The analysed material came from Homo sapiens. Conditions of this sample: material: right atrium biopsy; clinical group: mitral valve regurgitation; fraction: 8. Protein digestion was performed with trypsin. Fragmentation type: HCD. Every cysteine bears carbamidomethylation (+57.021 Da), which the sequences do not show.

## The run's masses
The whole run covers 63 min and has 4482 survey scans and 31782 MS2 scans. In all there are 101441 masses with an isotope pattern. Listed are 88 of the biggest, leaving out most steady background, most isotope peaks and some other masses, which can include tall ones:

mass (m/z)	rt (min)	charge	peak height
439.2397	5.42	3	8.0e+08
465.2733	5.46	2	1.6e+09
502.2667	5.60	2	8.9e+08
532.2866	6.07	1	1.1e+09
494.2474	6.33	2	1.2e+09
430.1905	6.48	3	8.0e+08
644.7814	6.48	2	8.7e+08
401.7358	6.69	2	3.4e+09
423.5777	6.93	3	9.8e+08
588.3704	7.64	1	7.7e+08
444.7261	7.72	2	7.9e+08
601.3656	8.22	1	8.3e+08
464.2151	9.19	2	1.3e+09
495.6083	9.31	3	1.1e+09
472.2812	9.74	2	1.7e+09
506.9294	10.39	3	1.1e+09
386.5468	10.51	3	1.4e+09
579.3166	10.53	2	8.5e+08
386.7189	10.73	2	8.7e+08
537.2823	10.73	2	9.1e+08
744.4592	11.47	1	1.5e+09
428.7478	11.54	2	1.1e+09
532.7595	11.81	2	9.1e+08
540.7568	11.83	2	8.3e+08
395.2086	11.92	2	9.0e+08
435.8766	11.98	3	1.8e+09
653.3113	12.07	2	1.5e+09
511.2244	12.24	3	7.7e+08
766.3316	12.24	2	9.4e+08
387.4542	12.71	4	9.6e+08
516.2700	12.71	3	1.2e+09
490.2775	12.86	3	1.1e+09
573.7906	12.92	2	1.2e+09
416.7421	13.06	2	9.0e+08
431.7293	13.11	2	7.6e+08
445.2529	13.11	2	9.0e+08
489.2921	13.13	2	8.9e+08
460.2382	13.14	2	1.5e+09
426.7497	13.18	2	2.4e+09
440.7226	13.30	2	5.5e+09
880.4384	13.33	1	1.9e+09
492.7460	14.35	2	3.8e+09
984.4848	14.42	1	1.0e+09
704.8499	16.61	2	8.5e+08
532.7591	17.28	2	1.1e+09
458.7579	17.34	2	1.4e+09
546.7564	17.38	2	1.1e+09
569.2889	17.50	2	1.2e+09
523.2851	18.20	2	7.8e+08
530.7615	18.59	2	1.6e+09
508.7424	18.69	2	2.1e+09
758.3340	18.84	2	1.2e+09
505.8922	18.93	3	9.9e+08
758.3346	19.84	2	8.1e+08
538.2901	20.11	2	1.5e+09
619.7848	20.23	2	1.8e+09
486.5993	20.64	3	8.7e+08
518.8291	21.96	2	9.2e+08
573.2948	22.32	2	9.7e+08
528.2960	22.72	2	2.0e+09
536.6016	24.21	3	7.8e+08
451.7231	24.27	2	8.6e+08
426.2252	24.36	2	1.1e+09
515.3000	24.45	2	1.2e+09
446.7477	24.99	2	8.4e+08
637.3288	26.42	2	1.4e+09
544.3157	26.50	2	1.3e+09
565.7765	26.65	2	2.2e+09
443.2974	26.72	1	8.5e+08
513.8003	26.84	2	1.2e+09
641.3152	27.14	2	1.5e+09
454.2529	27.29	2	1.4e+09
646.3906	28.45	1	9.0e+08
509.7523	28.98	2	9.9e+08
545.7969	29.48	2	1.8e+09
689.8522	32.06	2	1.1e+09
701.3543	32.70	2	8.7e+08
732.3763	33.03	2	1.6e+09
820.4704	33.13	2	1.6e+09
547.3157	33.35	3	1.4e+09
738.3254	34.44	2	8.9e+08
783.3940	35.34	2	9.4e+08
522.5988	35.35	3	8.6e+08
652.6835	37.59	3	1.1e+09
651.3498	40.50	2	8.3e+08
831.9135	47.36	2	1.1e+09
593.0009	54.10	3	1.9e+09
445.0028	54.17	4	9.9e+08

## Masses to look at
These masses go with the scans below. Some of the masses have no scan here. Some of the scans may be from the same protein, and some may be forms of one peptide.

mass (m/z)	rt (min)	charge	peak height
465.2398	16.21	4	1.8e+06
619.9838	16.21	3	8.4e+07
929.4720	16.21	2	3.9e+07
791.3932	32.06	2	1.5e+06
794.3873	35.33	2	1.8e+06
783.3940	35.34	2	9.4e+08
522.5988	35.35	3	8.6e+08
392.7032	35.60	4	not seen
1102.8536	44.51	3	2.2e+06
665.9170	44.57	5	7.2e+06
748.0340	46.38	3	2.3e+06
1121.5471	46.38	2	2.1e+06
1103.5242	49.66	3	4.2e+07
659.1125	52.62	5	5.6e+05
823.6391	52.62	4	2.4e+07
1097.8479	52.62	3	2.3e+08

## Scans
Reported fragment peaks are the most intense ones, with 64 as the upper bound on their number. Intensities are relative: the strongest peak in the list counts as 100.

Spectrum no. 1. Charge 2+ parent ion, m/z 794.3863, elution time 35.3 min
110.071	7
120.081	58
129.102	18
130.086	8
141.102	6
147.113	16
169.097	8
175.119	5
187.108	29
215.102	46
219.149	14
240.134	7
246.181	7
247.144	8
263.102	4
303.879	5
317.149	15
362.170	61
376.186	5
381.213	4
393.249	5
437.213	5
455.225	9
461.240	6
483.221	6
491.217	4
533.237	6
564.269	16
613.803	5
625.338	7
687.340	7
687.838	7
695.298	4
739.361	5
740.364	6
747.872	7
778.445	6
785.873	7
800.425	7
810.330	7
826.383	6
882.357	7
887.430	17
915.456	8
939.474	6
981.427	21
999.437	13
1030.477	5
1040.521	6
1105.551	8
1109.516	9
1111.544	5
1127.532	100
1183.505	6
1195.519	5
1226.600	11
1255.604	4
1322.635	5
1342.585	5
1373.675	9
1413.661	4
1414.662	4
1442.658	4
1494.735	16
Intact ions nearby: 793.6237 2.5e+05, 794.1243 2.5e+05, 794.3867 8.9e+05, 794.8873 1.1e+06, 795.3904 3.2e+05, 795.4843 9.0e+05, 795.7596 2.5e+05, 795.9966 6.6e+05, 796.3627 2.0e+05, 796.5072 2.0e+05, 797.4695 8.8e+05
Interpreted peaks:
120.081: F immonium
129.102: y1-H2O
130.086: y1-NH3
147.113: y1
187.108: a2
215.102: b2
219.149: internal-VF-CO
246.181: y2
247.144: internal-VF
362.170: b3
376.186: internal-EFV
381.213: y6-NH3++
393.249: y3
461.240: b4
564.269: y9++
613.803: y10++
687.340: y11++
687.838: y11++ M+1
695.298: b6
778.445: y6
785.873: parent-NH3++
810.330: b7
1030.477: y8
1109.516: y9-H2O
1127.532: y9
1195.519: b10
1226.600: y10
1342.585: b11
1373.675: y11
Peptide call: DVFVPDDKQEFVK with a sodium ion in place of a proton (+21.982 Da); the site is not settled (prob. 90%)

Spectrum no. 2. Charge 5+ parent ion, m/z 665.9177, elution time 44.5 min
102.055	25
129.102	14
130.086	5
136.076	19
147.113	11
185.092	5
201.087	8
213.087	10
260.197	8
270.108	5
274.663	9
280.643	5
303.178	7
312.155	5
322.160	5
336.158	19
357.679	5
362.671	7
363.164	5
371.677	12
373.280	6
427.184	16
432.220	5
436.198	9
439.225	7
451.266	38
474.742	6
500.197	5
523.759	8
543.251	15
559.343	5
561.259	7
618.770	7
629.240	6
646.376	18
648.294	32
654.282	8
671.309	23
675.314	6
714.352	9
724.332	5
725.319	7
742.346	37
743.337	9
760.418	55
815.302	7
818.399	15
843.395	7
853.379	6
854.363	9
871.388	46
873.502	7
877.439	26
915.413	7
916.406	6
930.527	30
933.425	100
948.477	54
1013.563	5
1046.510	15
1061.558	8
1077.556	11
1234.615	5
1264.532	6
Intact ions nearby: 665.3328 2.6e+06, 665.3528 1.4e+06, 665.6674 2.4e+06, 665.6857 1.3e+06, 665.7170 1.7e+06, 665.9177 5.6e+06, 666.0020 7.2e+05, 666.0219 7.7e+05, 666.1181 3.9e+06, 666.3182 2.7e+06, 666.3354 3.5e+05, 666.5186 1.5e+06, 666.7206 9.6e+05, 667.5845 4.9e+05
Interpreted peaks:
102.055: E immonium
129.102: y1-H2O
130.086: y1-NH3
136.076: Y immonium
147.113: y1
185.092: internal-PD-CO
201.087: internal-AE
213.087: internal-PD
260.197: y2
270.108: internal-PDG
336.158: b5++
362.671: b6-H2O++
363.164: b6-NH3++
371.677: b6++
373.280: y3
436.198: b7++
500.197: internal-PDGTE
543.251: b4
559.343: y5
629.240: internal-PDGTEE
646.376: y6
654.282: b5-NH3
671.309: b5
714.352: a6
724.332: b6-H2O
725.319: b6-NH3
742.346: b6
760.418: y7
843.395: a7
853.379: b7-H2O
854.363: b7-NH3
871.388: b7
873.502: y8
930.527: y9
1013.563: y10-CH4SO
1077.556: y10
Peptide call: QREEQAEPDGTEEADKSAYLM(ox)GLNSADLLK picked at isotope +1 (prob. 85%)

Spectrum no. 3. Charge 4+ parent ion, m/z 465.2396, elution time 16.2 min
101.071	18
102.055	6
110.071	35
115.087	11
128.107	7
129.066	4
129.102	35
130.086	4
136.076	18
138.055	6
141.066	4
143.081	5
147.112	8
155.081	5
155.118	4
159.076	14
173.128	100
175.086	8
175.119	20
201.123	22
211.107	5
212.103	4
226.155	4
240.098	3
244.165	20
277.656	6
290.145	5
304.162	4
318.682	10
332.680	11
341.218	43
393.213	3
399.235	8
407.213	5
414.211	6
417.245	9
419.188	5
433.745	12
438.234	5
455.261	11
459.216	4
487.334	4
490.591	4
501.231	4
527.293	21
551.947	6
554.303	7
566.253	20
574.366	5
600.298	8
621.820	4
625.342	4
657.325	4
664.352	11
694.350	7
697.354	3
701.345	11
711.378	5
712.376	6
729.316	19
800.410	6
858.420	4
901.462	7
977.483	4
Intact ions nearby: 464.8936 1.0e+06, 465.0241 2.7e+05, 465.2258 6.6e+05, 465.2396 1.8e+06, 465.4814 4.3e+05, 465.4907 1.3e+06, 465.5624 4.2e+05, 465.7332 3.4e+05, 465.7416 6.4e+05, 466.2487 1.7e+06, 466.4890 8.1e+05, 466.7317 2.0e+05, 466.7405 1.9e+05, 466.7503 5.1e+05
Interpreted peaks:
101.071: Q immonium
102.055: E immonium
129.102: y1-H2O
130.086: y1-NH3
147.112: y1
173.128: a2
201.123: b2
226.155: y2-H2O
244.165: y2
341.218: y3
438.234: y4-NH3
455.261: y4
501.231: internal-KEDQ
694.350: y6-NH3
711.378: y6
858.420: y7
901.462: b8
Peptide call: TVTVKEDQVM(ox)QQNPPK (prob. 99%)
Probable second peptide in the scan: RIEQHYFEDR (3+, m/z 464.89): y1 175.119, y2 290.145, b3 399.235, y3 419.188, b4 527.293, y4 566.253, b5 664.352, y5 729.316

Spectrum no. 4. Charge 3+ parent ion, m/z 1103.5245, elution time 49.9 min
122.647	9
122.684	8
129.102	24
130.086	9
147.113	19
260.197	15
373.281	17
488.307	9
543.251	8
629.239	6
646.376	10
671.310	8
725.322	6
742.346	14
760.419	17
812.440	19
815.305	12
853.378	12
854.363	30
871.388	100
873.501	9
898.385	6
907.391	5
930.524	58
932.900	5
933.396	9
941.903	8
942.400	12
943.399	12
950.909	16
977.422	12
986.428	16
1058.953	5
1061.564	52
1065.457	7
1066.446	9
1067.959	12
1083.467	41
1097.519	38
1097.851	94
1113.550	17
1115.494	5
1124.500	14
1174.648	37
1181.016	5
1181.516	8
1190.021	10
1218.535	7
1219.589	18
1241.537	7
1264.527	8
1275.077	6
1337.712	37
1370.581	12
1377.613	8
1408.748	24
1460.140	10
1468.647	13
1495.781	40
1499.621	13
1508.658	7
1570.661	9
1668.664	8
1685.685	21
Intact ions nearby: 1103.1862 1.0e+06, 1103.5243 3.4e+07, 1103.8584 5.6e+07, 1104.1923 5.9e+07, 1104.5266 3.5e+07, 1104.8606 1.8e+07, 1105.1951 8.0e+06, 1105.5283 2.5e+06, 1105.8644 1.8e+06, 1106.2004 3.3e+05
Interpreted peaks:
129.102: y1-H2O
130.086: y1-NH3
147.113: y1
260.197: y2
373.281: y3
488.307: y4
543.251: b4
629.239: internal-PDGTEE
646.376: y6
671.310: b5
725.322: b6-NH3
742.346: b6
760.419: y7
812.440: y15++
853.378: b7-H2O
854.363: b7-NH3
871.388: b7
873.501: y8
898.385: b16-H2O++
907.391: b16++
930.524: y9
941.903: b17-H2O++
942.400: b17-NH3++
950.909: b17++
977.422: b18-H2O++
986.428: b18++
1058.953: b19-H2O++
1061.564: y10
1065.457: b9-H2O
1066.446: b9-NH3
1067.959: b19++
1083.467: b9
1097.519: parent-H2O+++
1097.851: parent-NH3+++
1113.550: y21++
1115.494: b20-H2O++
1124.500: b20++
1174.648: y11
1181.016: b21-H2O++
1181.516: b21-NH3++
1190.021: b21++
1218.535: b22++
1219.589: y23++
1241.537: b11
1275.077: b23++
1337.712: y12
1370.581: b12
1408.748: y13
1460.140: b27-NH3++
1468.647: b27++
1495.781: y14
1499.621: b13
1570.661: b14
1668.664: b15-NH3
1685.685: b15
Peptide call: QREEQAEPDGTEEADKSAYLMGLNSADLLK (prob. 99%)

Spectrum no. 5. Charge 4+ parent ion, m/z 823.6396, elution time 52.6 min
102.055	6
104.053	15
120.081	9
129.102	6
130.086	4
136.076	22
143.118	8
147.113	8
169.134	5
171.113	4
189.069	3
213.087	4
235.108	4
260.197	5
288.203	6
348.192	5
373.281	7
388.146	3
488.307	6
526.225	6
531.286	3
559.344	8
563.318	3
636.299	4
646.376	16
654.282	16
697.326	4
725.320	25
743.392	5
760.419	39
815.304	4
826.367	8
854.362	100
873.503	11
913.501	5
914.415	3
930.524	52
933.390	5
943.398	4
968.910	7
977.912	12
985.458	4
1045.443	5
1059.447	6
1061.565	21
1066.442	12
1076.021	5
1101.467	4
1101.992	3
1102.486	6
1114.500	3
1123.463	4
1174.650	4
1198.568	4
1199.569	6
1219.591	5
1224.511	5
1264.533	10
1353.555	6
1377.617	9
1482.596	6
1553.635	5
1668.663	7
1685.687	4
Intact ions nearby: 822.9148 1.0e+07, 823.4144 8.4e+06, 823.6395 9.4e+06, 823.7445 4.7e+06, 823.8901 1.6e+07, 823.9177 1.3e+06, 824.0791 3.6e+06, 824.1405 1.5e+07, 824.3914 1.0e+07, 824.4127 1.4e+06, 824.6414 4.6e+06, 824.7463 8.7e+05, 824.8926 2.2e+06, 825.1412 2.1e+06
Compared with scan 4, this peptide measures about 17.02 Da lighter. The peaks in common include scan 4's y4, y6, y7, y8, y9, y10, y11 and y23++. Moved by the same mass: scan 4's b4 to 526.225, b5 to 654.282, b6 to 725.320, b7 to 854.362, b9 to 1066.442.
Interpreted peaks:
102.055: E immonium
104.053: M immonium
129.102: y1-H2O
130.086: y1-NH3
136.076: Y immonium
143.118: internal-GL-CO
147.113: y1
171.113: internal-GL
189.069: internal-MG
213.087: internal-PD
235.108: internal-AY
260.197: y2
348.192: internal-AYL
373.281: y3
388.146: internal-NSAD
488.307: y4
526.225: b4
531.286: y10++
559.344: y5
646.376: y6
654.282: b5
697.326: a6
725.320: b6
743.392: y7-NH3
760.419: y7
826.367: a7
854.362: b7
873.503: y8
913.501: y9-NH3
930.524: y9
968.910: b18-H2O++
977.912: b18++
1059.447: b19++
1061.565: y10
1066.442: b9
1123.463: b10
1174.650: y11
1219.591: y23++
1224.511: b11
1353.555: b12
1482.596: b13
1553.635: b14
1668.663: b15
Peptide call: (pyro)-QREEQAEPDGTEEADKSAYLMGLNSADLLK (prob. 99%)

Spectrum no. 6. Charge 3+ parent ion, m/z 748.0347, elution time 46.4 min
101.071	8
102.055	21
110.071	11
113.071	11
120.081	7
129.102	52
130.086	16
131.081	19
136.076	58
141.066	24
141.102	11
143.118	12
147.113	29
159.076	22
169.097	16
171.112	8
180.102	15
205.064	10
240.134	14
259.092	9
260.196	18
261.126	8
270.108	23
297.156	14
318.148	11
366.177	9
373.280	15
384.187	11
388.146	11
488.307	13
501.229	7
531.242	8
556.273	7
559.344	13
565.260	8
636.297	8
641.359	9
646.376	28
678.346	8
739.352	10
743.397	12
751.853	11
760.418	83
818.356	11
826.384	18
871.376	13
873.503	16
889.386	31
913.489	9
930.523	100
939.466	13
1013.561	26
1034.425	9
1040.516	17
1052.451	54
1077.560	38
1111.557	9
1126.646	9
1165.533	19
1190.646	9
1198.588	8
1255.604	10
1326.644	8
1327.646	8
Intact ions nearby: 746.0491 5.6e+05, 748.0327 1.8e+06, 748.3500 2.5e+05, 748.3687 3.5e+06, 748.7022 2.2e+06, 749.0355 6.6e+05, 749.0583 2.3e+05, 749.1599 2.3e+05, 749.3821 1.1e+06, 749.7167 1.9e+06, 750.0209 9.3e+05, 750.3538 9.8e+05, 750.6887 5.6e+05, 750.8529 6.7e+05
Relative to scan 4, this peptide measures about 1066.47 Da lighter. The peaks in common include that scan's y1, y2, y3, y4, y6, y7, y8 and y9.
Interpreted peaks:
102.055: E immonium
129.102: y1-H2O
130.086: y1-NH3
131.081: a2
136.076: Y immonium
141.066: b2-H2O
143.118: internal-GL-CO
147.113: y1
159.076: b2
171.112: internal-GL
205.064: internal-M(ox)G
259.092: internal-EE
260.196: y2
261.126: internal-LM(ox)
270.108: b3-H2O
318.148: internal-LM(ox)G
373.280: y3
388.146: internal-NSAD
488.307: y4
559.344: y5
646.376: y6
743.397: y7-NH3
760.418: y7
818.356: b8
871.376: b9-H2O
873.503: y8
889.386: b9
930.523: y9
1013.561: y10-CH4SO
1052.451: b10
1077.560: y10
1126.646: y11-CH4SO
1165.533: b11
1190.646: y11
Peptide call: GTEEADKSAYLM(ox)GLNSADLLK (prob. 99%)

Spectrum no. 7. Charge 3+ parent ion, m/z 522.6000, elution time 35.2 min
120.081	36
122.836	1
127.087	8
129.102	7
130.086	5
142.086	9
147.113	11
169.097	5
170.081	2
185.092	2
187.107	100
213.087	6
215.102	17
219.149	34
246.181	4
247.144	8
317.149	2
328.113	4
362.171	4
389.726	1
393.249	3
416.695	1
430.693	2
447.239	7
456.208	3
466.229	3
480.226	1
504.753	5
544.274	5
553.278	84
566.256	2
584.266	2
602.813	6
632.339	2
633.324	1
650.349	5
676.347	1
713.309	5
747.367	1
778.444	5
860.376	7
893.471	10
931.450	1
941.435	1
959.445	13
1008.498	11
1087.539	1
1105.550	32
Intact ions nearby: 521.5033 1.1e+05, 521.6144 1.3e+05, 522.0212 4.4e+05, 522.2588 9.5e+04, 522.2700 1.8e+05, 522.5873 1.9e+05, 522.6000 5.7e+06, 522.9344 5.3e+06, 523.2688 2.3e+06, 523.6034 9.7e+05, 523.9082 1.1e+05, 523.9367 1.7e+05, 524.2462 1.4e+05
Compared with scan 1, this peptide measures about 21.98 Da lighter. Shared peaks include that scan's b2, b3, y1, y2, y3 and y6. Shifted by that mass, divided by the ion's charge: that scan's y8 to 1008.498, y9 to 1105.550, y9++ to 553.278, y10++ to 602.813, y11++ to 676.347.
Interpreted peaks:
120.081: F immonium
129.102: y1-H2O
130.086: y1-NH3
147.113: y1
185.092: internal-PD-CO
187.107: a2
213.087: internal-PD
215.102: b2
219.149: internal-VF-CO
246.181: y2
247.144: internal-VF
328.113: internal-PDD
362.171: b3
389.726: y6++
393.249: y3
447.239: y7++
456.208: internal-PDDK
504.753: y8++
544.274: y9-H2O++
553.278: y9++
584.266: internal-PDDKQ
602.813: y10++
632.339: y5-H2O
633.324: y5-NH3
650.349: y5
676.347: y11++
713.309: internal-PDDKQE
778.444: y6
893.471: y7
1008.498: y8
1087.539: y9-H2O
1105.550: y9
Peptide call: DVFVPDDKQEFVK (prob. 99%)

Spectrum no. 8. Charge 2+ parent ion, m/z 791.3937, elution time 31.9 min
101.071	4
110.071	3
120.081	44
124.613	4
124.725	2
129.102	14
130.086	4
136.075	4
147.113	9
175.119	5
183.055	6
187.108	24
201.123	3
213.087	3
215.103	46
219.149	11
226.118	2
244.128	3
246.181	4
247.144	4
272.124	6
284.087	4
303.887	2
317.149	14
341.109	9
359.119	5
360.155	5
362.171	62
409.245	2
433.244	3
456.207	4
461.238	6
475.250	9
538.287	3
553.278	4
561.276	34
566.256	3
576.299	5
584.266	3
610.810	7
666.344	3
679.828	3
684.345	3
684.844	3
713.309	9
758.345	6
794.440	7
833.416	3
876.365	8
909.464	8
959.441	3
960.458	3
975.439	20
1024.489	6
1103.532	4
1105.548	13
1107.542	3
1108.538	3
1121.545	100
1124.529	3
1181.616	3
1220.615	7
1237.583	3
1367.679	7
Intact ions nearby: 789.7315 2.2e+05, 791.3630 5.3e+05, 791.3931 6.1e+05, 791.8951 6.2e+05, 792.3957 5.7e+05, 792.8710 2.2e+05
Interpreted peaks: none made
Peptide call: unassigned

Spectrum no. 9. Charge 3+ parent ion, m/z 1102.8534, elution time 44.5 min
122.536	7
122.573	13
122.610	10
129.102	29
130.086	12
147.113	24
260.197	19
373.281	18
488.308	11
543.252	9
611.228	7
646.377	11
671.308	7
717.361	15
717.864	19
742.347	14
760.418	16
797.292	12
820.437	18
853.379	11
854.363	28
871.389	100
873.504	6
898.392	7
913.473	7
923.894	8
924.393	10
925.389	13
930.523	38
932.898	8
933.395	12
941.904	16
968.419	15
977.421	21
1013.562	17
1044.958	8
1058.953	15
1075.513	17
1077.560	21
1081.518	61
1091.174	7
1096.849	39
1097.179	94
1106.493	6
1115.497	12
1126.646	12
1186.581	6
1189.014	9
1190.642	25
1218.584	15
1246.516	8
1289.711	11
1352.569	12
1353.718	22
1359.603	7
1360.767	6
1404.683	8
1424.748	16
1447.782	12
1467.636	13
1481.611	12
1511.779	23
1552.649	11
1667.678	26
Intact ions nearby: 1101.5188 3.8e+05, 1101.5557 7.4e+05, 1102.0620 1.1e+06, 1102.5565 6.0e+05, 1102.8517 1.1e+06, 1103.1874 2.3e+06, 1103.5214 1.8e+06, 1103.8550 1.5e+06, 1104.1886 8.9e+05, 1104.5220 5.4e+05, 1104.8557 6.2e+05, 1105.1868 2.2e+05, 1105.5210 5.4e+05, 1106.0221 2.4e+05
Interpreted peaks:
129.102: y1-H2O
130.086: y1-NH3
147.113: y1
260.197: y2
373.281: y3
488.308: y4
543.252: b4
611.228: internal-PD(-h2o)GTEE
646.377: y6
671.308: b5
742.347: b6
760.418: y7
820.437: y15++
853.379: b7-H2O
854.363: b7-NH3
871.389: b7
873.504: y8
898.392: b16++
913.473: y17++
930.523: y9
932.898: b17-H2O++
933.395: b17-NH3++
941.904: b17++
968.419: b18-H2O++
977.421: b18++
1013.562: y10-CH4SO
1058.953: b19++
1077.560: y10
1081.518: parent-CH4SO+++
1096.849: parent-H2O+++
1097.179: parent-NH3+++
1106.493: b20-H2O++
1115.497: b20++
1126.646: y11-CH4SO
1186.581: y23-CH4SO++
1189.014: b21++
1190.642: y11
1218.584: y23++
1289.711: y12-CH4SO
1352.569: b12
1353.718: y12
1424.748: y13
1447.782: y14-CH4SO
1467.636: b27++
1481.611: b13
1511.779: y14
1552.649: b14
1667.678: b15
Peptide call: QREEQAEPD(-h2o)GTEEADKSAYLM(ox)GLNSADLLK (prob. 50%); alternatively QREEQAEPDGT(-h2o)EEADKSAYLM(ox)GLNSADLLK (prob. 25%); alternatively QREEQAEPDGTE(-h2o)EADKSAYLM(ox)GLNSADLLK (prob. 10%)

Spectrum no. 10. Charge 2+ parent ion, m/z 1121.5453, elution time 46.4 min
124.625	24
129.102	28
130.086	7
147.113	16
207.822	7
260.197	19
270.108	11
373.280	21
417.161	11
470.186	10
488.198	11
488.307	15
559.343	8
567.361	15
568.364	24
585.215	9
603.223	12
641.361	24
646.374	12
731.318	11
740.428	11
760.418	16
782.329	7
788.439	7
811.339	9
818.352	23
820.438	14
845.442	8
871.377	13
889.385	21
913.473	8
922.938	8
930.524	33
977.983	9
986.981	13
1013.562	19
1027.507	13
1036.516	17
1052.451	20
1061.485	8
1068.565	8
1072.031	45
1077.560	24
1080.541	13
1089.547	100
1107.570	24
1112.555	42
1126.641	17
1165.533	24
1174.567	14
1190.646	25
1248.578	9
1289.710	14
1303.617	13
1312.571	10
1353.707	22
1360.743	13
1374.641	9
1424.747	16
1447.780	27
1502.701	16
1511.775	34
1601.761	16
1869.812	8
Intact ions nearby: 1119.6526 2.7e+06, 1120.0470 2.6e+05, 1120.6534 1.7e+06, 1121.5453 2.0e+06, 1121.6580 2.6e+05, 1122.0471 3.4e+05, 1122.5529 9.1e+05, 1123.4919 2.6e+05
The same neutral mass as scan 6, at another charge and at about the same time. The peaks in common include that scan's y3, y4, y5, y6, y7, y9, y10 and y11.
Interpreted peaks:
129.102: y1-H2O
130.086: y1-NH3
147.113: y1
260.197: y2
270.108: b3-H2O
373.280: y3
417.161: b4
470.186: b5-H2O
488.198: b5
488.307: y4
559.343: y5
585.215: b6-H2O
603.223: b6
646.374: y6
731.318: b7
760.418: y7
788.439: y15-CH4SO++
818.352: b8
820.438: y15++
871.377: b9-H2O
889.385: b9
913.473: y17++
930.524: y9
977.983: y18++
1013.562: y10-CH4SO
1052.451: b10
1077.560: y10
1089.547: parent-CH4SO++
1126.641: y11-CH4SO
1165.533: b11
1190.646: y11
1248.578: b12-CH4SO
1289.710: y12-CH4SO
1312.571: b12
1353.707: y12
1360.743: y13-CH4SO
1424.747: y13
1447.780: y14-CH4SO
1511.775: y14
1869.812: b18
Peptide call: GTEEADKSAYLM(ox)GLNSADLLK (prob. 99%)

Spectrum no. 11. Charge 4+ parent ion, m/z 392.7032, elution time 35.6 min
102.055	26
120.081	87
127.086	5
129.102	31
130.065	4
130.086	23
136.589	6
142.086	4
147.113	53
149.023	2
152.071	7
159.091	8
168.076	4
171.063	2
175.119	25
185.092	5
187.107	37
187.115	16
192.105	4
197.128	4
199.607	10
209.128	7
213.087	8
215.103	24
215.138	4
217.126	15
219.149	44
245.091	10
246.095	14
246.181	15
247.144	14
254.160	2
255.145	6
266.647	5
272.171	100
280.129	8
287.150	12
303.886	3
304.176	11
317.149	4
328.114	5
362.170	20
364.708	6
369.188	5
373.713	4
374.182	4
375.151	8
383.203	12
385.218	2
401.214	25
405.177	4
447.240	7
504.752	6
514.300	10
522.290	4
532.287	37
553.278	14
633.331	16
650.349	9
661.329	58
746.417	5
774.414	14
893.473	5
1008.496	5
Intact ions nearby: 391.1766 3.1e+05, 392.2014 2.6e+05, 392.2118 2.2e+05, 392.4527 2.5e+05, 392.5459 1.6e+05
Interpreted peaks:
102.055: E immonium
120.081: F immonium
129.102: y1-H2O
130.086: y1-NH3
147.113: y1
187.107: a2
197.128: y3++
215.103: b2
246.181: y2
328.114: internal-PDD
362.170: b3
369.188: y9+++
405.177: internal-QEF
447.240: y7++
504.752: y8++
522.290: y4
553.278: y9++
650.349: y5
893.473: y7
1008.496: y8
Peptide call: DVFVPDDKQEFVK picked at isotope +2 (prob. 99%)

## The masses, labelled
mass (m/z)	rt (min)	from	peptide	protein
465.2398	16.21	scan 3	TVTVKEDQVM(ox)QQNPPK	MYH7
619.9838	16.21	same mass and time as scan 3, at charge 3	TVTVKEDQVM(ox)QQNPPK	MYH7
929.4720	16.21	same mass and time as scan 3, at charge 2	TVTVKEDQVM(ox)QQNPPK	MYH7
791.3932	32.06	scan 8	not assigned	-
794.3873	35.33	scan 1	DVFVPDDKQEFVK, carrying a sodium ion in place of a proton (+21.982 Da) at an undetermined site	MYH7
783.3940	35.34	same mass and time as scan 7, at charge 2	DVFVPDDKQEFVK	MYH7
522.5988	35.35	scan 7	DVFVPDDKQEFVK	MYH7
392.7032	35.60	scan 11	DVFVPDDKQEFVK picked at isotope +2	MYH7
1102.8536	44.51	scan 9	QREEQAEPD(-h2o)GTEEADKSAYLM(ox)GLNSADLLK (site uncertain)	MYH7
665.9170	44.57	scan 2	QREEQAEPDGTEEADKSAYLM(ox)GLNSADLLK picked at isotope +1	MYH7
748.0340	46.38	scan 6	GTEEADKSAYLM(ox)GLNSADLLK	MYH7
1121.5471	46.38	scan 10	GTEEADKSAYLM(ox)GLNSADLLK	MYH7
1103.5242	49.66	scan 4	QREEQAEPDGTEEADKSAYLMGLNSADLLK	MYH7
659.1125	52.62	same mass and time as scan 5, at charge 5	(pyro)-QREEQAEPDGTEEADKSAYLMGLNSADLLK	MYH7
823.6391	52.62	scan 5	(pyro)-QREEQAEPDGTEEADKSAYLMGLNSADLLK	MYH7
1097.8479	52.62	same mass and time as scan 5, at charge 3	(pyro)-QREEQAEPDGTEEADKSAYLMGLNSADLLK	MYH7

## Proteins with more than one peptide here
- Scans 1, 2, 3, 4, 5, 6, 7, 9, 10 and 11: 4 peptides of Myosin-7 (MYH7, P12883). These scans cover residues 36-48, 68-83 and 368-397 of its 1935 residues.